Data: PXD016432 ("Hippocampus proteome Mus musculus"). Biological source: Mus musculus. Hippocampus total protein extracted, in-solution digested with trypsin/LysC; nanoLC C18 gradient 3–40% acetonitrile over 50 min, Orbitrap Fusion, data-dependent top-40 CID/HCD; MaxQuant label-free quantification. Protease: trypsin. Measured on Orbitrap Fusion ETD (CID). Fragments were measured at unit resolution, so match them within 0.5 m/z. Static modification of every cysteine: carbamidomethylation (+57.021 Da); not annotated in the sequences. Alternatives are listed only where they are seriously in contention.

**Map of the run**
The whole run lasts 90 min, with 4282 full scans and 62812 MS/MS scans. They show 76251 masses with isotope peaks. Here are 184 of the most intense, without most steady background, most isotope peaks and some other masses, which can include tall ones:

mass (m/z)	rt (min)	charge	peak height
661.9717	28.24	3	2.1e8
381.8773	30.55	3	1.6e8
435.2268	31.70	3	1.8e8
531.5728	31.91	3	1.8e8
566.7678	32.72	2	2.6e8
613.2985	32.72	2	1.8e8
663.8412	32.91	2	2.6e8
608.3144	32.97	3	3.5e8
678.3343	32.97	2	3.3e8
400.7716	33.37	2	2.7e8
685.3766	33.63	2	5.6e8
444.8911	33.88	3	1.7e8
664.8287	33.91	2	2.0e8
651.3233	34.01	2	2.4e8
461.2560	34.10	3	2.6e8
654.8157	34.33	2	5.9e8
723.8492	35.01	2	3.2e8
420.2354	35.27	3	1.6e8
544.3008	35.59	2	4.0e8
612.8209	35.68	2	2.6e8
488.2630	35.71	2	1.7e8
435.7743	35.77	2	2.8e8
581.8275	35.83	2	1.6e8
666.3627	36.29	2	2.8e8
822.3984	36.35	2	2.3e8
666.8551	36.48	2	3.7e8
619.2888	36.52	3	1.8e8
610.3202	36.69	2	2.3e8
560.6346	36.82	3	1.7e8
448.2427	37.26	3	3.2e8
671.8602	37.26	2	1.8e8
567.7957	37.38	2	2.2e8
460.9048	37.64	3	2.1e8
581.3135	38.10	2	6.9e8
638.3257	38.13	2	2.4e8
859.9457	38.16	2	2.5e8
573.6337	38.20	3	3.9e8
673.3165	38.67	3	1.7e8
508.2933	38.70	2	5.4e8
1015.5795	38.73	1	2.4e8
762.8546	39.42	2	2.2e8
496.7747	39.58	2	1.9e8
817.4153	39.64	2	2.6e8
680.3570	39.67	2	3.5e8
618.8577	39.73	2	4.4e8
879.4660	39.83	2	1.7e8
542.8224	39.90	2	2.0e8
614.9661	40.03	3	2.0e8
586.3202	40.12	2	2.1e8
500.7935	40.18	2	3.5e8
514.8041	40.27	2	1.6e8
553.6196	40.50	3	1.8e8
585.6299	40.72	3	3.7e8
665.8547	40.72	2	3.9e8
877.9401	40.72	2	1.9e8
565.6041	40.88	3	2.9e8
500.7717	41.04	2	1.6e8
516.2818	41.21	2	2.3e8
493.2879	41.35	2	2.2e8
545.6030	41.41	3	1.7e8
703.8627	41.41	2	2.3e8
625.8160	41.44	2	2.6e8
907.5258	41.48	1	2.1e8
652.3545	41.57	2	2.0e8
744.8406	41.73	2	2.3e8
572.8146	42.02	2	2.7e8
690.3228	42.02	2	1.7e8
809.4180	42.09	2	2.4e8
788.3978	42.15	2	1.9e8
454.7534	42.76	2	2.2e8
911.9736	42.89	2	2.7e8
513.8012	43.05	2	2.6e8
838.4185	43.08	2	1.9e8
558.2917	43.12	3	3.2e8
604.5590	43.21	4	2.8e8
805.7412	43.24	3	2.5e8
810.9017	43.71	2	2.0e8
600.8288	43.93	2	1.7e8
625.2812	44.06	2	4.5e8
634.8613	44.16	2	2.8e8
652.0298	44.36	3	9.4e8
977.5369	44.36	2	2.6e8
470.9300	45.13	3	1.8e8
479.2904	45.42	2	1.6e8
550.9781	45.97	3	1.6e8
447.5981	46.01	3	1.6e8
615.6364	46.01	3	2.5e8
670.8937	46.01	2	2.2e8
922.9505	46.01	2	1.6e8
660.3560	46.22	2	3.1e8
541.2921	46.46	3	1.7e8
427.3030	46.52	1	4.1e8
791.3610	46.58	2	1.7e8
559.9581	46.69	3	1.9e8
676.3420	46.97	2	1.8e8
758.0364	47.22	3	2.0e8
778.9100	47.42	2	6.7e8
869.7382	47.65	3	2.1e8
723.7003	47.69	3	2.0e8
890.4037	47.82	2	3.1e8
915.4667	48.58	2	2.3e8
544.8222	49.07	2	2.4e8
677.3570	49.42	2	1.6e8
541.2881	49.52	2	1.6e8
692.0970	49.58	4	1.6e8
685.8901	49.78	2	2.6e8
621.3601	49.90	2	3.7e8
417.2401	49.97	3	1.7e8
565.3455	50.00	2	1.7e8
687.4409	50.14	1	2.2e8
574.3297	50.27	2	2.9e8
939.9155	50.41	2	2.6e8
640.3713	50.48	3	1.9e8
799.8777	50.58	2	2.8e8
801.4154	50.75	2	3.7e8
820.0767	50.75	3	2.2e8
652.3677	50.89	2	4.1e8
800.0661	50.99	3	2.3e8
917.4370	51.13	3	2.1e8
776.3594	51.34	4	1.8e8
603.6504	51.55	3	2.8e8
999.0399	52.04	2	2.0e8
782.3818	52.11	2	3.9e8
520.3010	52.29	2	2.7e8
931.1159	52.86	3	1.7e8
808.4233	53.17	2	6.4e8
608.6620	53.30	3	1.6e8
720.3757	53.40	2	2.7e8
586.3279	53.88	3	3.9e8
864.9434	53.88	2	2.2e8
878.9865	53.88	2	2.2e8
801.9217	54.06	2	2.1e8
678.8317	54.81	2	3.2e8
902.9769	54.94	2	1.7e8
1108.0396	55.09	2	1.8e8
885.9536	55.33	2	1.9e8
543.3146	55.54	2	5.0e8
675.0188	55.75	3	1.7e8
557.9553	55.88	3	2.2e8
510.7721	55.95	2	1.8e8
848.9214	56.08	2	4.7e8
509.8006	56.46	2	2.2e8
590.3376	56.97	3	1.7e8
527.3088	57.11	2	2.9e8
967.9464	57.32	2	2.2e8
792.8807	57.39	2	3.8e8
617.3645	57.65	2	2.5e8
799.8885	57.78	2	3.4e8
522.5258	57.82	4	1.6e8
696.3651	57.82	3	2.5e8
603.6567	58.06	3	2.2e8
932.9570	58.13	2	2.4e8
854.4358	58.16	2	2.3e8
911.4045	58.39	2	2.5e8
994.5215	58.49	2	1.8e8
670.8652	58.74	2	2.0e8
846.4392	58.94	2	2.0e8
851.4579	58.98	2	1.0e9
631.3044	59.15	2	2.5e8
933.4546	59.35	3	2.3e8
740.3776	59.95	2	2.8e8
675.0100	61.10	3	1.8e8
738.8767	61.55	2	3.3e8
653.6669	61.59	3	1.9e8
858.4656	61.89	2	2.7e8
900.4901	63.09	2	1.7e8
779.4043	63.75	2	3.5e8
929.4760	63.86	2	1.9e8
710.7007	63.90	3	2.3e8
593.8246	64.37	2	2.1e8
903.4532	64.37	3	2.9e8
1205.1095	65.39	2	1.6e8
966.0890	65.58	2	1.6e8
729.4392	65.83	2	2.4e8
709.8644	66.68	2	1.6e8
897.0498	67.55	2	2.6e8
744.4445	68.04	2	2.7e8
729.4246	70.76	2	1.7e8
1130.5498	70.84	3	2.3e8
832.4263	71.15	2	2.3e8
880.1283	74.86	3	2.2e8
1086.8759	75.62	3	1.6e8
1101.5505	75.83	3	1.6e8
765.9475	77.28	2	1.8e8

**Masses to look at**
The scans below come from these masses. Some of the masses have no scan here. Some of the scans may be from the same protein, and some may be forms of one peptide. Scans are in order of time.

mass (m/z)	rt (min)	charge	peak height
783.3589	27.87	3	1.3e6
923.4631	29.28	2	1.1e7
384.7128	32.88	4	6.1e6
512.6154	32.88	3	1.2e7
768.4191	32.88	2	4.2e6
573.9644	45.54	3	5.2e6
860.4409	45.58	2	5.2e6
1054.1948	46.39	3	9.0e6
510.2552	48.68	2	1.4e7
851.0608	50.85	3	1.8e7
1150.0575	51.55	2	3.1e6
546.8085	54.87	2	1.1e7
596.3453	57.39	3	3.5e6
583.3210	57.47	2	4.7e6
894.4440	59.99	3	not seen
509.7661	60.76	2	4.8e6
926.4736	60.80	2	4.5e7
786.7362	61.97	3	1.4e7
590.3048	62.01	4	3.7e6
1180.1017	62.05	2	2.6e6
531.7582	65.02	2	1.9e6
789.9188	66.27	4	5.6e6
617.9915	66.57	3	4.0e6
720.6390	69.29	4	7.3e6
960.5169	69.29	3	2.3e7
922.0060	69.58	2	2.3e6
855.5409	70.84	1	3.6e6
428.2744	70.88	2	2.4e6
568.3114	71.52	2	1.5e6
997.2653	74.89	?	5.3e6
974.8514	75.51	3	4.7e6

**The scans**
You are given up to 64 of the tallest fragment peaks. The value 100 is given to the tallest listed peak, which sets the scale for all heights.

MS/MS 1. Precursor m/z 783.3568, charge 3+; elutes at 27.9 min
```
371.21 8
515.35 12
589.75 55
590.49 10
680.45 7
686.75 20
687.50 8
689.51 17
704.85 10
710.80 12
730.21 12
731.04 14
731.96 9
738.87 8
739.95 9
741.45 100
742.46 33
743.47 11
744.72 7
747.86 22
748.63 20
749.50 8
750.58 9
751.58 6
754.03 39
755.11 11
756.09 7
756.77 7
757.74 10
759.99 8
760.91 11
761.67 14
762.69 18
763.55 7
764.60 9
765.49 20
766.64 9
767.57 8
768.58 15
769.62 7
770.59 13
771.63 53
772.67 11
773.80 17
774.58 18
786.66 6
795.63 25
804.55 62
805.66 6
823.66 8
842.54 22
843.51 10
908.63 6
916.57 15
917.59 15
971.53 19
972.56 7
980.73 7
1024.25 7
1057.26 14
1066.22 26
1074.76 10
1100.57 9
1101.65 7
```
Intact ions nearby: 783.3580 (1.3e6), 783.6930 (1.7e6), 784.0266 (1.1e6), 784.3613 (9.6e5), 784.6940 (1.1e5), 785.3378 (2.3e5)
Sequence: LSTSQDAACKDAEETPEPAEAK
Estimated probability: 99%
Ions assigned: b4-H2O or y7^2 (371.21); y5 (515.35); b11^2 (589.75); b13-H2O^2 (680.45); b13^2 (689.51); y7 (741.45); y7+i (742.46); b14^2 (754.03); b8 (774.58); b15-H2O^2 (795.63); b15^2 (804.55); y15^2 (823.66); y8 (842.54); y8+i (843.51); y17^2 or b9-H2O (916.57); y9 (971.53); y9+i (972.56); y18^2 (980.73); y19^2 (1024.25); b20-H2O^2 (1057.26); y20^2 (1074.76); y10 (1100.57)

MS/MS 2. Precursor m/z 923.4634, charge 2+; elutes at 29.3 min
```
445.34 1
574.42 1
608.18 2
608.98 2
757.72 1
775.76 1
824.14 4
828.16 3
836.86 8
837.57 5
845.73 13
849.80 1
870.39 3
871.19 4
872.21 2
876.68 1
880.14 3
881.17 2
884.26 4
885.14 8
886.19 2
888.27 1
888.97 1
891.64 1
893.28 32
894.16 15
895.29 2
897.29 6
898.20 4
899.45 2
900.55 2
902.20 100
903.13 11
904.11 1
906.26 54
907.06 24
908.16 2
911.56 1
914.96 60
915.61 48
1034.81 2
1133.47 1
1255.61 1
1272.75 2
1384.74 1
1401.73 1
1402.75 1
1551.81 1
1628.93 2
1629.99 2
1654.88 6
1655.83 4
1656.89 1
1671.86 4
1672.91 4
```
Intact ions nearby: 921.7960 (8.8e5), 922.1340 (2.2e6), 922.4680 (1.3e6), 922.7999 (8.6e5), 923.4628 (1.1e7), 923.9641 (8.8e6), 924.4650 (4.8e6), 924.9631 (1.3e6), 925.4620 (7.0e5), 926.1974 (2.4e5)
Sequence: [+43.0058]-RLQSIGTENTEENRR
Estimated probability: 30%
Ions assigned: y14^2 (824.14); b14^2 (836.86); y14-H2O (1628.93); y14-H2O+i (1629.99); b14-NH3 (1654.88); b14-NH3+i (1655.83); b14 (1671.86); b14+i (1672.91)

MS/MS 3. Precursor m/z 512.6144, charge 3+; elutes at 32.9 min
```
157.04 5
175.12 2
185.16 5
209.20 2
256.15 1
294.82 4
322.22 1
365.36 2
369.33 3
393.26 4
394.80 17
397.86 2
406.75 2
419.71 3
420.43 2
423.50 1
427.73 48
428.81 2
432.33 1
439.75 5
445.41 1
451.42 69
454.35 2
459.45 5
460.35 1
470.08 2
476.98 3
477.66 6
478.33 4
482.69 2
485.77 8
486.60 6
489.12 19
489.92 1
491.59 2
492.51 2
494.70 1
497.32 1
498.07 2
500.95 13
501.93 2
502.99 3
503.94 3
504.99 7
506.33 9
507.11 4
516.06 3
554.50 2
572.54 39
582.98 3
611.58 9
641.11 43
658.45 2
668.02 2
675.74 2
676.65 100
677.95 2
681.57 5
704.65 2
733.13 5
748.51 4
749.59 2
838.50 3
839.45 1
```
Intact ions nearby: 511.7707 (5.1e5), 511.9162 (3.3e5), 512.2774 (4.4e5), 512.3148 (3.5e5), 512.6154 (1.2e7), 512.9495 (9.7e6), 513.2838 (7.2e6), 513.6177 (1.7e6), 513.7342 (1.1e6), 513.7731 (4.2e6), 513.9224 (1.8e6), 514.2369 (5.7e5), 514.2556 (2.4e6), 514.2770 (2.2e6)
Sequence: ALAHLLEAERQER
Estimated probability: 99%
Ions assigned: b2 (185.16); b4 (393.26); y6^2 (394.80); y10^3 (427.73); y11^3 (451.42); y7^2 (459.45); y12^3 (489.12); b5 (506.33); y8^2 (516.06); y9^2 (572.54); y10^2 (641.11); y11^2 (676.65); b12^2 (681.57); y12^2 (733.13); b7 (748.51); b7+i (749.59)

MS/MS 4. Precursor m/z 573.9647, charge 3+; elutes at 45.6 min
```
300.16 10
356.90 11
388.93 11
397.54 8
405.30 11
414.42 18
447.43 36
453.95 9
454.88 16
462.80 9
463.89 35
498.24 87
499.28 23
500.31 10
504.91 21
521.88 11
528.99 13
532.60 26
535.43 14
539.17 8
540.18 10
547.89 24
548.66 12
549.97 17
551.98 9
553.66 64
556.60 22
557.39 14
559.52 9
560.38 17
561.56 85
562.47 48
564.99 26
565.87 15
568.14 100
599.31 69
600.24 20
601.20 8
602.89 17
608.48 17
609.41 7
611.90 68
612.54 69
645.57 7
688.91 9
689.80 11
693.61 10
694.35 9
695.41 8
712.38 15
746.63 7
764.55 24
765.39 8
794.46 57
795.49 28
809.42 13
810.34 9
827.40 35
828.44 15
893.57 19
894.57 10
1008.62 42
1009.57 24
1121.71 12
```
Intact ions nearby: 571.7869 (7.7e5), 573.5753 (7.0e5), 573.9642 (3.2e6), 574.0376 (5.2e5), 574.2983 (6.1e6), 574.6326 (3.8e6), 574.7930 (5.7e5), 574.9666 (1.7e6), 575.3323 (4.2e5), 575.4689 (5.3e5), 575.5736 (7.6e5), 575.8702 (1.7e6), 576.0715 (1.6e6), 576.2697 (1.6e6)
Sequence: SGSPAPAEPVDPNRGLR
Estimated probability: 90%
Ions assigned: y6^2 (356.90); b9-H2O^2 (388.93); b9^2 (397.54); y7^2 (414.42); b10^2 (447.43); y8^2 (463.89); b11^2 (504.91); b12^2 (553.66); y11^2 (612.54); y6 (712.38); b9 (794.46); b9+i (795.49); y7-H2O (809.42); y7 (827.40); y7+i (828.44); b10 (893.57); b10+i (894.57); b11 (1008.62); b11+i (1009.57)

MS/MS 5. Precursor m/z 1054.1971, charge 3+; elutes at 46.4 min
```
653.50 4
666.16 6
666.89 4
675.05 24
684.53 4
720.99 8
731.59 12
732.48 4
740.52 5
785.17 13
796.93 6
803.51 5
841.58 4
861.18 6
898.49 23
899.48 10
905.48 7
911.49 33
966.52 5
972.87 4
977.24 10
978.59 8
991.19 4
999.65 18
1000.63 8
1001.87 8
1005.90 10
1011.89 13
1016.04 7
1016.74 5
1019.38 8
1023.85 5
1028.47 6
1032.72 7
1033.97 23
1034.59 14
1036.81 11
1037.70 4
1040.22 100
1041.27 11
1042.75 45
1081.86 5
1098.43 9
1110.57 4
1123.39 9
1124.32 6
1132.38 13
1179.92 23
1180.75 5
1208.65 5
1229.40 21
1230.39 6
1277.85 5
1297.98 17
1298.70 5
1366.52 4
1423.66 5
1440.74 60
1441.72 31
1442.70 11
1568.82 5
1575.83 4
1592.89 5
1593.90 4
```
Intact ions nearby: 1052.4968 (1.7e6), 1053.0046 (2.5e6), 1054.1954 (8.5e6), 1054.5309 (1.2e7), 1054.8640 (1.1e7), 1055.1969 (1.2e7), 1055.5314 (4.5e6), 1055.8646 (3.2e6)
Sequence: [+43.0058]-ALSDHHVYLEGTLLKPNMVTPGHACTQK
Estimated probability: 65%
Ions assigned: y13^2 (720.99); b13^2 (740.52); y14^2 (785.17); b14^2 (796.93); b7 (803.51); y15^2 (841.58); b15^2 (861.18); y8 (898.49); y8+i (899.48); y24^3 (911.49); y18^2 (977.24); y26^3 (978.59); y9 (999.65); y9+i (1000.63); b27^3 (1005.90); b19^2 (1081.86); y20^2 or y10 (1098.43); b20-H2O^2 (1123.39); b20^2 (1132.38); y21^2 (1179.92); b10 (1208.65); y22^2 or y11 (1229.40); b23^2 (1277.85); y23^2 (1297.98); y13 (1440.74); y13+i (1441.72); y14 (1568.82); b14 (1592.89); b14+i (1593.90)

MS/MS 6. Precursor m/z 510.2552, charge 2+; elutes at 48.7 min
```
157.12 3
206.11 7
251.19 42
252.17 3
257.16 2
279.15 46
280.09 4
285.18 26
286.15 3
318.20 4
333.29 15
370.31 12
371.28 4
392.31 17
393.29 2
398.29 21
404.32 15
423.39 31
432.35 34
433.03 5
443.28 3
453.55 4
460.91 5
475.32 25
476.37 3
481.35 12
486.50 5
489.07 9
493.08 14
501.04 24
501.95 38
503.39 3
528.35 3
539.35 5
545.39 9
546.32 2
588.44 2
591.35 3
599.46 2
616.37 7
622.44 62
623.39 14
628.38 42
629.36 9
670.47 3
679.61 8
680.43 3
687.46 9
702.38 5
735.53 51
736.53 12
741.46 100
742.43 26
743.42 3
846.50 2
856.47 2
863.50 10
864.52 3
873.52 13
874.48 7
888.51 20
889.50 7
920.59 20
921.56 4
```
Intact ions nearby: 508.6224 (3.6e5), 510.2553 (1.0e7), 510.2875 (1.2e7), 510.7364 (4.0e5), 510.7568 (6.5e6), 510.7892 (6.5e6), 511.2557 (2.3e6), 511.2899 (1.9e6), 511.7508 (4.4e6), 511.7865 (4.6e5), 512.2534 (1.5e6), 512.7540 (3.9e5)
Sequence: MFIFYGNK
Estimated probability: 99%
Ions assigned: a2 (251.19); b2 (279.15); y3 (318.20); b3 (392.31); b3+i (393.29); y4 (481.35); b4 (539.35); y5 (628.38); y5+i (629.36); b5 (702.38); y6 (741.46); y6+i (742.43); b7-NH3 (856.47); b7 (873.52); b7+i (874.48); y7 (888.51); y7+i (889.50)

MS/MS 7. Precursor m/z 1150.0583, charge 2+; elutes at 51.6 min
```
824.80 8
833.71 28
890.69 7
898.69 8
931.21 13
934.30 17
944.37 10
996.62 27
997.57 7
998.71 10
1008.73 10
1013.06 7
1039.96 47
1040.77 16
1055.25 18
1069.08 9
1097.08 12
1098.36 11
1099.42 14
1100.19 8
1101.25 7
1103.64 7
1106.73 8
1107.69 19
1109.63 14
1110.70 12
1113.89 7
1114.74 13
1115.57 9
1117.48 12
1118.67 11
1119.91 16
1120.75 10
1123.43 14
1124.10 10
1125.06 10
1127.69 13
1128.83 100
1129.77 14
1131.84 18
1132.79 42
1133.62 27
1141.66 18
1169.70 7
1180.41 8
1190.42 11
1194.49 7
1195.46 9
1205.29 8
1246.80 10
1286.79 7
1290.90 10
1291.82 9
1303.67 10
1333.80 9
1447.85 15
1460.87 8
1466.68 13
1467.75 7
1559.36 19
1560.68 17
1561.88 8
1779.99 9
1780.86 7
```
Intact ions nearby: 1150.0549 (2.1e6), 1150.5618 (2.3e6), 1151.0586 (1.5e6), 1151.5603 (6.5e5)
Sequence: [+43.0058]-FIEAGQYNSHLYGTSVQSVR
Estimated probability: 85%
Ions assigned: y8 (833.71); y16^2 (898.69); y17^2 (934.30); y9 (996.62); y9+i (997.57); y18^2 (998.71); y19^2 (1055.25); y10 (1109.63); y10+i (1110.70); b10 (1190.42); y11 (1246.80); b11-NH3 (1286.79); b11 (1303.67); y12 (1333.80); y13 (1447.85); b12 (1466.68); b12+i (1467.75)

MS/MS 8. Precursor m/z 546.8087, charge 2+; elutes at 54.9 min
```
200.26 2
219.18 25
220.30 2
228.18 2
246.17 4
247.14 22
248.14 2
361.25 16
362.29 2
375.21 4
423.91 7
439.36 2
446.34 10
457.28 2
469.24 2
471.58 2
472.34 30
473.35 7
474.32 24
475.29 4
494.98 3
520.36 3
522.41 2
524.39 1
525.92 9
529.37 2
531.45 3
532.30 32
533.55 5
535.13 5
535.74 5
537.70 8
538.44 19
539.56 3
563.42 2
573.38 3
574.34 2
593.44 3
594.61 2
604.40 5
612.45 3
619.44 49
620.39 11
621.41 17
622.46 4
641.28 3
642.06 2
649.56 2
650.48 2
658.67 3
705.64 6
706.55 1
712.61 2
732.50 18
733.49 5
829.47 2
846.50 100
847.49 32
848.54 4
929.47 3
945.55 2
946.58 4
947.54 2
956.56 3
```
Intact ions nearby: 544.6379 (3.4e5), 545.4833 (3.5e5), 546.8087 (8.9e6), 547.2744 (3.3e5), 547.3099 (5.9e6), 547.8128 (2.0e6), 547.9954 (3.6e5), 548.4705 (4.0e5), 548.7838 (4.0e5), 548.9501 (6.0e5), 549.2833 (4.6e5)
Sequence: FVNLFPEVK
Estimated probability: 99%
Ions assigned: a2 (219.18); y2 (246.17); b2 (247.14); b3 (361.25); b3+i (362.29); y3 (375.21); y7^2 (423.91); a4 (446.34); b4-NH3 (457.28); y4 (472.34); b4 (474.32); b4+i (475.29); a5 (593.44); b5-NH3 (604.40); y5 (619.44); y5+i (620.39); b5 (621.41); b5+i (622.46); y6 (732.50); y6+i (733.49); y7 (846.50); b8-NH3 (929.47); y8 (945.55); b8 (946.58); b8+i (947.54)

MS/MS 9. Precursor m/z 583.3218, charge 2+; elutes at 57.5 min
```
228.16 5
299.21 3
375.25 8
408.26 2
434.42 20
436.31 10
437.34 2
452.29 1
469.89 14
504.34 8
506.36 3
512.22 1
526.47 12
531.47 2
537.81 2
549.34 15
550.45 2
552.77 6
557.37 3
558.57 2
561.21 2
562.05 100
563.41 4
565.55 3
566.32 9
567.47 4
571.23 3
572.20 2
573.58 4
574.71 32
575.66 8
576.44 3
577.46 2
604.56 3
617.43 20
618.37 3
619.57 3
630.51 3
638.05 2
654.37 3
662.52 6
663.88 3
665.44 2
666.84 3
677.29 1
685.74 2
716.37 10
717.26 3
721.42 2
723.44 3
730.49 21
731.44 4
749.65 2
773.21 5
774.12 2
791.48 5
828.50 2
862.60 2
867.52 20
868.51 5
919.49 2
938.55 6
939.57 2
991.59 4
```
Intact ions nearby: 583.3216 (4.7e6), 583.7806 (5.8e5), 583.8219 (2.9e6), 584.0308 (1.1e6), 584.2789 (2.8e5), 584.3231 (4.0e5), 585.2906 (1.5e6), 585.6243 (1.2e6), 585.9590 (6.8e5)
Sequence: [+43.0058]-ALAHLLEAER
Estimated probability: 85%
Ions assigned: b2 (228.16); b3 (299.21); y3 (375.25); a4 (408.26); y7^2 (434.42); b4 (436.31); b4+i (437.34); y8^2 (469.89); y4 (504.34); y9^2 (526.47); b5 (549.34); b5+i (550.45); p-H2O^2 (574.71); y5 (617.43); y5+i (618.37); b6 (662.52); y6 (730.49); y6+i (731.44); b7 (791.48); b8 (862.60); y7 (867.52); y7+i (868.51); y8 (938.55); y8+i (939.57); b9 (991.59)

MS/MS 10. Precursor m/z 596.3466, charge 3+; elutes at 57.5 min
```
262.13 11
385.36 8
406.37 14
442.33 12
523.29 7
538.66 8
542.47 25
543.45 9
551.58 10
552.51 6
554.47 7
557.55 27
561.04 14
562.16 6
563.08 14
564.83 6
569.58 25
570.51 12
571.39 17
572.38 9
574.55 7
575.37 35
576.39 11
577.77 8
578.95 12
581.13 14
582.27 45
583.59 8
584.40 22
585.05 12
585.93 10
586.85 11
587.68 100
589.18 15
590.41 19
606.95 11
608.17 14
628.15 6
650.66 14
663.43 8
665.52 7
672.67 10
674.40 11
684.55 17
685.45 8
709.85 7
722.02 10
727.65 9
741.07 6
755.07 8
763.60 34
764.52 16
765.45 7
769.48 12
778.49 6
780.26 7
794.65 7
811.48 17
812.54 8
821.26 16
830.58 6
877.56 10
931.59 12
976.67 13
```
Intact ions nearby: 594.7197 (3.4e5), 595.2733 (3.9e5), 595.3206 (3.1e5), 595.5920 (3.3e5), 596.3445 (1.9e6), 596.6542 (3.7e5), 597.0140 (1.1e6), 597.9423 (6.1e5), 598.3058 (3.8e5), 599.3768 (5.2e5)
Sequence: [+43.0058]-RPLILQLVHVSPEDK
Estimated probability: 85%
Ions assigned: y2 (262.13); y7^2 (406.37); b4 (523.29); b9^2 (557.55); y5 (575.37); p-H2O^3 (590.41); b10^2 (606.95); b11^2 (650.66); y6 (674.40); b13^2 (763.60); y14^2 (794.65); y7 (811.48); y7+i (812.54); b14^2 (821.26); b7 (877.56); b8 (976.67)

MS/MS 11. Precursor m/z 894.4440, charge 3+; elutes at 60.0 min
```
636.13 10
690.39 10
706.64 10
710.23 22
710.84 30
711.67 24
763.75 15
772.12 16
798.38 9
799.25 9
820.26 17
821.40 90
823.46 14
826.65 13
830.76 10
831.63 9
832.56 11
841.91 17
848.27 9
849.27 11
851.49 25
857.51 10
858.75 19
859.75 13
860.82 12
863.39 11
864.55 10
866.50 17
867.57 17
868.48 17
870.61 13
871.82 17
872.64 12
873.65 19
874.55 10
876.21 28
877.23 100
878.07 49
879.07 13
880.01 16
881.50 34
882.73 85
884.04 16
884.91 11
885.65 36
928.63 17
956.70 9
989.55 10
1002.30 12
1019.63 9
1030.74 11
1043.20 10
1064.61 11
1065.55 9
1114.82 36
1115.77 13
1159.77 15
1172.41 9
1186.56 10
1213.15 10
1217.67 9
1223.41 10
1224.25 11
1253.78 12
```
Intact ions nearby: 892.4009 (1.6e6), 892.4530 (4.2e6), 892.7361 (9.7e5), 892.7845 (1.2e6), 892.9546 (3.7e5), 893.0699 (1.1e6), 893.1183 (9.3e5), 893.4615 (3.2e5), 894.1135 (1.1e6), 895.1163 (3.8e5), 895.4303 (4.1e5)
Sequence: unknown

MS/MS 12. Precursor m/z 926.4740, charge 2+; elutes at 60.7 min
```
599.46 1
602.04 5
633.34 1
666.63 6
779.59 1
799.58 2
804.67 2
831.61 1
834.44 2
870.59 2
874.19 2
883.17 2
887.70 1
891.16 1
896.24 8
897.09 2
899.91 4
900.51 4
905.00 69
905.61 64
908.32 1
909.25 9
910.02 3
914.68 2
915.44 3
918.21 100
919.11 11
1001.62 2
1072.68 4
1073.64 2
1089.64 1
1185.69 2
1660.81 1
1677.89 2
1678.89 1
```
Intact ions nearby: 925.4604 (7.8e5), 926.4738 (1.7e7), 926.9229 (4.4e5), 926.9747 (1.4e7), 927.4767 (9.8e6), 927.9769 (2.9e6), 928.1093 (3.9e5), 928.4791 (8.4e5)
Sequence: [+43.0058]-FSNEEIAMATVTALRR
Estimated probability: 40%
Ions assigned: y11^2 (602.04); y12^2 (666.63); y8-NH3 (870.59); y9-NH3 (1001.62); y10-NH3 (1072.68); y10-NH3+i (1073.64); b15 (1677.89); b15+i (1678.89)

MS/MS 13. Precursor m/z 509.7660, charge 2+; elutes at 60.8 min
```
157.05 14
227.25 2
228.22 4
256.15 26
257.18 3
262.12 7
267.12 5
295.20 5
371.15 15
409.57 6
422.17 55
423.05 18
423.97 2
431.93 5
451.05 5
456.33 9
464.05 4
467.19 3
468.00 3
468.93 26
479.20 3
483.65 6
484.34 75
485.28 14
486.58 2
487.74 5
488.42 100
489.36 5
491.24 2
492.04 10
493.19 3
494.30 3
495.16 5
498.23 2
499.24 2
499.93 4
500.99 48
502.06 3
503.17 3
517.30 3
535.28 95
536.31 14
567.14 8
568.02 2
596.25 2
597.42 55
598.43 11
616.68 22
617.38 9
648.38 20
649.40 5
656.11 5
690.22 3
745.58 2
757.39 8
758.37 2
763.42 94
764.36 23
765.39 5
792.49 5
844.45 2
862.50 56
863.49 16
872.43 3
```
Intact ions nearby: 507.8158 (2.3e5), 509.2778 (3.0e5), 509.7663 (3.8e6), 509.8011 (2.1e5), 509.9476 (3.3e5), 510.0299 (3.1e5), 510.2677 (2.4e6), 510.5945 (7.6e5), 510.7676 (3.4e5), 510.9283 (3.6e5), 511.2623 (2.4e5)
Sequence: [+43.0058]-LVDIICDK
Estimated probability: 90%
Ions assigned: b1 (157.05); a2 (228.22); b2 (256.15); y2 (262.12); b3 (371.15); y3 (422.17); y3+i (423.05); a4 (456.33); b4 (484.34); b4+i (485.28); p-H2O^2 (500.99); y4-H2O (517.30); y4 (535.28); y4+i (536.31); b5 (597.42); b5+i (598.43); y5 (648.38); y5+i (649.40); b6 (757.39); b6+i (758.37); y6 (763.42); y6+i (764.36); y7 (862.50); y7+i (863.49); b7 (872.43)

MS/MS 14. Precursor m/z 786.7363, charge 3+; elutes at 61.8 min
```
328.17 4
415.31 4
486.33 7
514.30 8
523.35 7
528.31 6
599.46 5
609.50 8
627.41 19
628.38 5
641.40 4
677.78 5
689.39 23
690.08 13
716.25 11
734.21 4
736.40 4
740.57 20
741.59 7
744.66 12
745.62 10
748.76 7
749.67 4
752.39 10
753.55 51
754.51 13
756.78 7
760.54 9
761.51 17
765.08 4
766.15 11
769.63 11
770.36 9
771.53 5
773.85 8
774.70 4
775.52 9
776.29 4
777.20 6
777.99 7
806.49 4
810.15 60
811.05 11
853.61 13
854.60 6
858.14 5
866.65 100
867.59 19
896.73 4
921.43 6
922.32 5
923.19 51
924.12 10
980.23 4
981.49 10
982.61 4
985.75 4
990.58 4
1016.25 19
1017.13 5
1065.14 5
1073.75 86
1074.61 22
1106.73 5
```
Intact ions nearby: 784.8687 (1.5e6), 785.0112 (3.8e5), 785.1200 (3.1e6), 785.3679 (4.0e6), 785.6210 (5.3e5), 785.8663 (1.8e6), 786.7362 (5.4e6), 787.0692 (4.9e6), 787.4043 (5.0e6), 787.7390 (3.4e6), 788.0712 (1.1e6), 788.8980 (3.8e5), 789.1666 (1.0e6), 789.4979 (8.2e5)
Sequence: LVDWIILQCAEDIEHPPPGR
Estimated probability: 99%
Ions assigned: b3 (328.17); b4 (514.30); y5 (523.35); y11^2 or b5-H2O (609.50); b5 (627.41); b5+i (628.38); y12^2 (689.39); y18^3 (716.25); b6 (740.57); b6+i (741.59); y13^2 (753.55); y14^2 (810.15); b7 (853.61); b7+i (854.60); y15^2 (866.65); y16^2 (923.19); b8 (981.49); b8+i (982.61); y17^2 (1016.25); y18^2 (1073.75)

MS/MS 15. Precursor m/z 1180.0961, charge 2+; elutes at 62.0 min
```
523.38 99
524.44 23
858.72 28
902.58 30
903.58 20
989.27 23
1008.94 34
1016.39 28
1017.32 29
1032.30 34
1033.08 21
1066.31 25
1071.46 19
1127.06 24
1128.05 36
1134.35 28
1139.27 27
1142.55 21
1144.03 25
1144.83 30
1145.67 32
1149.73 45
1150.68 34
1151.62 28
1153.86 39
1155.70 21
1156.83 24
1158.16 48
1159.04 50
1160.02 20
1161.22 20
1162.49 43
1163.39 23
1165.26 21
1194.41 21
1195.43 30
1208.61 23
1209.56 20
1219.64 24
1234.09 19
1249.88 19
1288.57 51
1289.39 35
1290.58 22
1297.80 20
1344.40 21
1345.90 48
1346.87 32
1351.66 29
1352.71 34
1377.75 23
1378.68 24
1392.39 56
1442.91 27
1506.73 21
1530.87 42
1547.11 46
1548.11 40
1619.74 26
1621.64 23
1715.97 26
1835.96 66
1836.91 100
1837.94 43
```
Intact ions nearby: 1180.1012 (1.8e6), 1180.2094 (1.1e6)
Sequence: LVDWIILQ[+0.9840]CAEDIEHPPPGR
Estimated probability: 65%
Ions assigned: y5 (523.38); y5+i (524.44); y8 (902.58); y8+i (903.58); y17^2 or b17^2 (1016.39); y9 (1017.32); b9 (1142.55); y12 (1377.75); y12+i (1378.68); y13 (1506.73); y14 (1619.74); b15 (1836.91); b15+i (1837.94)

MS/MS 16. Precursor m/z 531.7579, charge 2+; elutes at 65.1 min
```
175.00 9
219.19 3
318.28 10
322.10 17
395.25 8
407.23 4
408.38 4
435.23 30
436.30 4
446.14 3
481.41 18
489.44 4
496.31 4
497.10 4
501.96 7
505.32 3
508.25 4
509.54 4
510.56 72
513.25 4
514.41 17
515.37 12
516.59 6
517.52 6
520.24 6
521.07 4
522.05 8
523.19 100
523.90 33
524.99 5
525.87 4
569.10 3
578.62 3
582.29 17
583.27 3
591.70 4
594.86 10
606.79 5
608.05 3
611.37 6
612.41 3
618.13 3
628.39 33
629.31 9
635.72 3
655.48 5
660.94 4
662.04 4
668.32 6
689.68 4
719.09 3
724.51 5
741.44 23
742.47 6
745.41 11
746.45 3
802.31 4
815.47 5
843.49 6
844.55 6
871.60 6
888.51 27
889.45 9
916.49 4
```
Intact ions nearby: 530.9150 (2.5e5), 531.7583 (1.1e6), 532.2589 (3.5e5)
Compared with scan 6, this peptide measures about 43.01 Da heavier. Recurring here: that scan's y3, y4, y5, y6 and y7. Moved by the same mass: scan 6's b2 to 322.10, b3 to 435.23, b4 to 582.29, b5 to 745.41, b7 to 916.49.
Sequence: [+43.0058]-MFIFYGNK
Estimated probability: 90%
Ions assigned: b1 (175.00); y3 (318.28); b2 (322.10); a3 (407.23); b3 (435.23); b3+i (436.30); y4 (481.41); p-H2O^2 (523.19); b4 (582.29); b4+i (583.27); y5-NH3 (611.37); y5 (628.39); y5+i (629.31); y6-NH3 (724.51); y6 (741.44); y6+i (742.47); b5 (745.41); b5+i (746.45); b6 (802.31); y7 (888.51); y7+i (889.45); b7 (916.49)

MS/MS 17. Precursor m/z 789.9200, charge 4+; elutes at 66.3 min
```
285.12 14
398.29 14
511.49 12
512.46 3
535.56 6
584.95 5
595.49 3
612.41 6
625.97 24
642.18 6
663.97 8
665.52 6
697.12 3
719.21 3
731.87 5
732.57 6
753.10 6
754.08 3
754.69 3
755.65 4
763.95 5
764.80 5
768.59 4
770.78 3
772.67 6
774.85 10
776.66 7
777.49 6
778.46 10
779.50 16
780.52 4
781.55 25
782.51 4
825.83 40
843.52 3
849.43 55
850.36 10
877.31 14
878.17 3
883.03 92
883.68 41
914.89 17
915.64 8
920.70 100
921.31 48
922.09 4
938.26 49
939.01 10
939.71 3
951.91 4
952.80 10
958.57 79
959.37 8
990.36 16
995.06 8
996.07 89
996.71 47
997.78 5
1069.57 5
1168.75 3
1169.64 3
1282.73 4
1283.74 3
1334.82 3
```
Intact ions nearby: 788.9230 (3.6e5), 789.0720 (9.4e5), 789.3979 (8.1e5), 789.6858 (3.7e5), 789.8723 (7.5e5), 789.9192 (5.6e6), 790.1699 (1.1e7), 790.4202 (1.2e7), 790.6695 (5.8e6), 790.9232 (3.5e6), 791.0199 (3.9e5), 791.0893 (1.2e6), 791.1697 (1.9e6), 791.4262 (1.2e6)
Sequence: [+43.0058]-QLLLTADDRVNPCIGGVILFHETLYQK
Estimated probability: 90%
Ions assigned: b2 (285.12); b3 (398.29); b4 (511.49); b4+i (512.46); b9^2 (535.56); b10^2 (584.95); b5-NH3 (595.49); b5 (612.41); y16^3 (625.97); y17^3 (663.97); b6-H2O (665.52); y13^2 (753.10); y6 (781.55); y6+i (782.51); y21^3 (825.83); y22^3 (849.43); y23^3 (883.03); b16^2 (883.68); y24-H2O^3 or y24-NH3^3 (914.89); y24^3 (920.70); y16^2 (938.26); y25^3 (958.57); b18^2 (990.36); y17^2 (995.06); y26^3 (996.07); b9 (1069.57); b10 (1168.75); b11 (1282.73); b11+i (1283.74)

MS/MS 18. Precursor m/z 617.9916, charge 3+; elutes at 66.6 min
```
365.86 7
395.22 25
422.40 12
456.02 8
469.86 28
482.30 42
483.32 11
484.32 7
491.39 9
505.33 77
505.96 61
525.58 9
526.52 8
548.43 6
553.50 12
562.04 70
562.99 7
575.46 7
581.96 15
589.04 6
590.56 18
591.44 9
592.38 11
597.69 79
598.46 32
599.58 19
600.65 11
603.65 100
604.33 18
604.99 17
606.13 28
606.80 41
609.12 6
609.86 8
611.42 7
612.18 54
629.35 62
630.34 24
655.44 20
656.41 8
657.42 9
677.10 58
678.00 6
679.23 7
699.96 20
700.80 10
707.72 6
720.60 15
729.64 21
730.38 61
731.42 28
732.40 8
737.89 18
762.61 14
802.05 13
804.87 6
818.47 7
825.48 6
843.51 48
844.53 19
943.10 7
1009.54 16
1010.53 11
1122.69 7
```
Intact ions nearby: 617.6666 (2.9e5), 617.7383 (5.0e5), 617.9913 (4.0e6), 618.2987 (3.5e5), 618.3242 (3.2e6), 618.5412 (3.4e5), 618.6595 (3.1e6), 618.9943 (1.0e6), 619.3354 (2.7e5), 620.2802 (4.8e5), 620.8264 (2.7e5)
Sequence: [+43.0058]-CPLLKPWALTFSYGR
Estimated probability: 45%
Alternative assignments: CPLLK[+43.0058]PWALTFSYGR (confidence 45%)
The site of the modification is ambiguous.
Ions assigned, assuming the first: y6^2 (365.86); y3 (395.22); y7^2 (422.40); b7^2 (469.86); y4 (482.30); y4+i (483.32); b8^2 (505.33); b9^2 (562.04); y5-H2O (611.42); y5 (629.35); y5+i (630.34); b5 (655.44); b5+i (656.41); b11-H2O^2 (677.10); b12^2 (729.64); y6 (730.38); y6+i (731.42); b13-H2O^2 (802.05); y7 (843.51); y7+i (844.53); b8 (1009.54); b8+i (1010.53); b9 (1122.69)

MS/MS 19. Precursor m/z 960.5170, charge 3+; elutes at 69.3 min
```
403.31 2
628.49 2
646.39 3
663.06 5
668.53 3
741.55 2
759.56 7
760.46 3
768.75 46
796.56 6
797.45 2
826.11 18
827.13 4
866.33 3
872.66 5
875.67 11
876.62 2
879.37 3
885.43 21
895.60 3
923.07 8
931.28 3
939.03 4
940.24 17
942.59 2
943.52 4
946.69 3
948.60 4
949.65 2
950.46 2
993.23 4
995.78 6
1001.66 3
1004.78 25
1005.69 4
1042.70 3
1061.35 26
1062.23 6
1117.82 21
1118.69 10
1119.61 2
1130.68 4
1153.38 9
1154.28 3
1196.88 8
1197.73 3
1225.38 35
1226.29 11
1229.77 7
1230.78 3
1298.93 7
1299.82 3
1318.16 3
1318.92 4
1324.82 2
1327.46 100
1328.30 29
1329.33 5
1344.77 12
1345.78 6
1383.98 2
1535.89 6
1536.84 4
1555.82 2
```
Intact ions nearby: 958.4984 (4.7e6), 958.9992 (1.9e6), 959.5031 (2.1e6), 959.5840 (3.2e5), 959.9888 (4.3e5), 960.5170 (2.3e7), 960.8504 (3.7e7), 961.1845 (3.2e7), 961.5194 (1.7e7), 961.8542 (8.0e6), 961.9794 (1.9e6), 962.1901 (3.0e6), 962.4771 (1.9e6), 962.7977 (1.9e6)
Sequence: IIGFGSALLEEVDPNPANFVGAGIIHTK
Estimated probability: 99%
Ions assigned: a4 (403.31); b7-H2O (628.49); b7 (646.39); y13^2 (663.06); y6 (668.53); b8-H2O (741.55); b8 (759.56); b8+i (760.46); y15^2 (768.75); y8 (796.56); y8+i (797.45); y16^2 (826.11); b9 (872.66); y17^2 (875.67); y26^3 (885.43); y9 (895.60); y18^2 (940.24); b19^2 (993.23); b10 (1001.66); y19^2 (1004.78); y10 (1042.70); y20^2 (1061.35); y21^2 (1117.82); b11 (1130.68); y22^2 (1153.38); y23^2 (1196.88); y24^2 (1225.38); b12 (1229.77); b12+i (1230.78); y25^2 (1298.93); y13 (1324.82); y26^2 (1327.46); b13 (1344.77); b13+i (1345.78); y27^2 (1383.98); y15 (1535.89); y15+i (1536.84); b15 (1555.82)

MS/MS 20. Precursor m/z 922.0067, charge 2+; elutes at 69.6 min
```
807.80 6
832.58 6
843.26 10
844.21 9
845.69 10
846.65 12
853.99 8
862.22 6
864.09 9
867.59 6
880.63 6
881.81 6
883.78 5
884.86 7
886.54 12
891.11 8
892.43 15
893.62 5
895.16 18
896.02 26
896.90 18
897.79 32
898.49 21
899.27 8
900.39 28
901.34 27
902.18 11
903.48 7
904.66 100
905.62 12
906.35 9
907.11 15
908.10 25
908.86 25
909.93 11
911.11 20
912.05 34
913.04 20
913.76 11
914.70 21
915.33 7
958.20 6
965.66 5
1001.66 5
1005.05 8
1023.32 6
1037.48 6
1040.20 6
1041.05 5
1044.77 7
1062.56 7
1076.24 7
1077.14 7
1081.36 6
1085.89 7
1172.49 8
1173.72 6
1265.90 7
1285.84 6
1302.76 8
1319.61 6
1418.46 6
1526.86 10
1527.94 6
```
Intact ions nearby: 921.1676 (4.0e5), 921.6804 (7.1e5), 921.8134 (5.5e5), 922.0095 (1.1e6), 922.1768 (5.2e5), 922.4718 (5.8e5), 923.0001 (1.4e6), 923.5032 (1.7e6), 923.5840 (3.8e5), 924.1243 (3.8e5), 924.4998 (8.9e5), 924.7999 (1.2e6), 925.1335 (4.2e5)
Sequence: [+43.0058]-NNGVLFENQLLQIGLK
Estimated probability: 30%
Ions assigned: a8 (903.48); b10 (1172.49); y11 (1302.76); b13 (1526.86); b13+i (1527.94)

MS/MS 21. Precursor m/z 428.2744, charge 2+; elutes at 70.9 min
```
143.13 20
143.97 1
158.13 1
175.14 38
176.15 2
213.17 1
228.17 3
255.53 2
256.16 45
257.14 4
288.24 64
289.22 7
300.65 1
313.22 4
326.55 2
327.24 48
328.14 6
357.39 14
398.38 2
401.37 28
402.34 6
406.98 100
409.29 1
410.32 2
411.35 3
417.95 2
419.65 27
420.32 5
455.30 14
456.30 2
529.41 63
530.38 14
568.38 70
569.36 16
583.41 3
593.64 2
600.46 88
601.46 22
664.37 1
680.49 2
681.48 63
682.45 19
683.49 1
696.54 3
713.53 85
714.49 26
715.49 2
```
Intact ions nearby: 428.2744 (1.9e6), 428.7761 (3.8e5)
Sequence: [+43.0058]-VLAQLLR
Estimated probability: 90%
Ions assigned: b1 (143.13); y1 (175.14); a2 (228.17); b2 (256.16); y2 (288.24); b3 (327.24); y6^2 (357.39); y3 (401.37); y3+i (402.34); p-H2O^2 (419.65); b4 (455.30); b4+i (456.30); y4 (529.41); y4+i (530.38); b5 (568.38); b5+i (569.36); y5-NH3 (583.41); y5 (600.46); y5+i (601.46); b6 (681.48); b6+i (682.45); y6-NH3 (696.54); y6 (713.53); y6+i (714.49)

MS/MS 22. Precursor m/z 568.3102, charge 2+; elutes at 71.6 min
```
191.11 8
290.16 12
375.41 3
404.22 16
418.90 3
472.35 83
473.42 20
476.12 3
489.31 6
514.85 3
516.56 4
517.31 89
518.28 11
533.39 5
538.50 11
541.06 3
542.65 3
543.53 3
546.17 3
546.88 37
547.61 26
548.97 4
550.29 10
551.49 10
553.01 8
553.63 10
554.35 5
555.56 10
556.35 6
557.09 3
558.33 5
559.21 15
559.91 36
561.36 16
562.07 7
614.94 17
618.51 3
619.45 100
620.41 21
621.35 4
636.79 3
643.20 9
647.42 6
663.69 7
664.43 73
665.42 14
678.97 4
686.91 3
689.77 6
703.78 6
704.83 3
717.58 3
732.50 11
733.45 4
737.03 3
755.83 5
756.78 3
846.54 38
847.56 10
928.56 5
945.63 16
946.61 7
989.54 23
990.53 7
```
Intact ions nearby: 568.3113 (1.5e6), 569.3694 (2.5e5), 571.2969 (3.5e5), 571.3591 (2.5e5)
Against scan 8, this peptide measures about 43.00 Da heavier. Recurring here: scan 8's y3, y4, y5, y6, y7 and y8. Shifted by that mass: scan 8's b2 to 290.16, b3 to 404.22, b4 to 517.31, b5 to 664.43, b8 to 989.54.
Sequence: [+43.0058]-FVNLFPEVK
Estimated probability: 90%
Ions assigned: b1 (191.11); b2 (290.16); y3 (375.41); b3 (404.22); y4 (472.35); y4+i (473.42); a4 (489.31); b4 (517.31); b4+i (518.28); p-H2O^2 (559.21); y5 (619.45); y5+i (620.41); b5-NH3 (647.42); b5 (664.43); b5+i (665.42); y6 (732.50); y7 (846.54); y7+i (847.56); y8-NH3 (928.56); y8 (945.63); y8+i (946.61); b8 (989.54); b8+i (990.53)

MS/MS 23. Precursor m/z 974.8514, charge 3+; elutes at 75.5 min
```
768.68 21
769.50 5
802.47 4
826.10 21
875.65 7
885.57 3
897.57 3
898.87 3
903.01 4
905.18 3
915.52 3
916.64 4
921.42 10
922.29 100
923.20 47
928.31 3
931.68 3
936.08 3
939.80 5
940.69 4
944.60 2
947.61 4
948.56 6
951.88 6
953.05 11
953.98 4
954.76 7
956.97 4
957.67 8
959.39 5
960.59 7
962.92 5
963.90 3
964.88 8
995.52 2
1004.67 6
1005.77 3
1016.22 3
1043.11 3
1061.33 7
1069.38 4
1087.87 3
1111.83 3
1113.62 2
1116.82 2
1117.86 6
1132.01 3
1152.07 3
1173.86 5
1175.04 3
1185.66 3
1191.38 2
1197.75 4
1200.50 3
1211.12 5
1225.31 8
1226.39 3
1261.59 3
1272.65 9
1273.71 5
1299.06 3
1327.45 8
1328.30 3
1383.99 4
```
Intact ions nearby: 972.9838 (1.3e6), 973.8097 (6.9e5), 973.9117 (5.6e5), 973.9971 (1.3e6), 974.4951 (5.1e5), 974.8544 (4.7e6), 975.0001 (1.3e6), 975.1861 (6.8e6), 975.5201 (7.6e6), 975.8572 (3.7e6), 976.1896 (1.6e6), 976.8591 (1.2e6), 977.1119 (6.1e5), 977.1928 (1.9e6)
Sequence: [+43.0058]-IIGFGSALLEEVDPNPANFVGAGIIHTK
Estimated probability: 35%
Ions assigned: y15^2 (768.68); b8 (802.47); y16^2 (826.10); b9 (915.52); y24^2 (1225.31); b12 (1272.65); b12+i (1273.71)

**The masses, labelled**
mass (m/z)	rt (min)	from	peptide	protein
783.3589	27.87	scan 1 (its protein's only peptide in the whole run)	LSTSQDAACKDAEETPEPAEAK	Ppp6r3 (rests on one peptide)
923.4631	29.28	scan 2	[+43.0058]-RLQSIGTENTEENRR (only a guess)	Aldoa, if the peptide is right
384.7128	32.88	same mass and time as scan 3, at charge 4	ALAHLLEAERQER	Pcsk1n
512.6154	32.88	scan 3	ALAHLLEAERQER	Pcsk1n
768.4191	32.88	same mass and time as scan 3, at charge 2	ALAHLLEAERQER	Pcsk1n
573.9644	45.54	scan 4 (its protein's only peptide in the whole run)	SGSPAPAEPVDPNRGLR	Baiap3 (rests on one peptide)
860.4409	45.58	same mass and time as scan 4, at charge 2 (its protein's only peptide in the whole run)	SGSPAPAEPVDPNRGLR	Baiap3 (rests on one peptide)
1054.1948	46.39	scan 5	[+43.0058]-ALSDHHVYLEGTLLKPNMVTPGHACTQK (uncertain)	Aldoa, if the peptide is right
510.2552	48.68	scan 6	MFIFYGNK	Ap2a2
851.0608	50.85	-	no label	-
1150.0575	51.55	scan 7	[+43.0058]-FIEAGQYNSHLYGTSVQSVR	Dlg4
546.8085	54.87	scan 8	FVNLFPEVK	Ap2a2
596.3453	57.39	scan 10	[+43.0058]-RPLILQLVHVSPEDK	Dnm1l
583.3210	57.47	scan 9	[+43.0058]-ALAHLLEAER	Pcsk1n
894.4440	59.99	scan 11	no label	-
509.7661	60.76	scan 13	[+43.0058]-LVDIICDK	Rab3c (or a close relative)
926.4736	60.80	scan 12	[+43.0058]-FSNEEIAMATVTALRR (only a guess)	Aldoa, if the peptide is right
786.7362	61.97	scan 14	LVDWIILQCAEDIEHPPPGR	Tagln3
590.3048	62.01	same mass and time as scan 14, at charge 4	LVDWIILQCAEDIEHPPPGR	Tagln3
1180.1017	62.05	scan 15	LVDWIILQ[+0.9840]CAEDIEHPPPGR (uncertain)	Tagln3, if the peptide is right
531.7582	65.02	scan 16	[+43.0058]-MFIFYGNK	Ap2a2
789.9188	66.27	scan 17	[+43.0058]-QLLLTADDRVNPCIGGVILFHETLYQK	Aldoa
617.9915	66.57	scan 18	[+43.0058]-CPLLKPWALTFSYGR (site uncertain)	Aldoa
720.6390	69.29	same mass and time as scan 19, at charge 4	IIGFGSALLEEVDPNPANFVGAGIIHTK	Ap2a2
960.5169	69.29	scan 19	IIGFGSALLEEVDPNPANFVGAGIIHTK	Ap2a2
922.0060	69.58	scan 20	[+43.0058]-NNGVLFENQLLQIGLK (only a guess)	Ap2a2, if the peptide is right
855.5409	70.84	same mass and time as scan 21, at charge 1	[+43.0058]-VLAQLLR	Pcsk1n
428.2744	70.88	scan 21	[+43.0058]-VLAQLLR	Pcsk1n
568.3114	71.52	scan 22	[+43.0058]-FVNLFPEVK	Ap2a2
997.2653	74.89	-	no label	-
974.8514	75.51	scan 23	[+43.0058]-IIGFGSALLEEVDPNPANFVGAGIIHTK (only a guess)	Ap2a2, if the peptide is right

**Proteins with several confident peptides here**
- Scans 3, 9 and 21: 3 peptides of ProSAAS (Pcsk1n, Q9QXV0). These scans cover residues 78-90 and 105-111 of its 258 residues.
- Scans 6, 8, 16, 19 and 22: 3 peptides of AP-2 complex subunit alpha-2 (Ap2a2, P17427). These scans cover residues 547-555, 737-744 and 869-896 of its 938 residues. Scans 20 and 23 may belong here too.
- Scans 17 and 18: 2 peptides of Fructose-bisphosphate aldolase A (Aldoa, P05064). These scans cover residues 61-87 and 290-304 of its 364 residues. Scans 2, 5 and 12 may belong here too.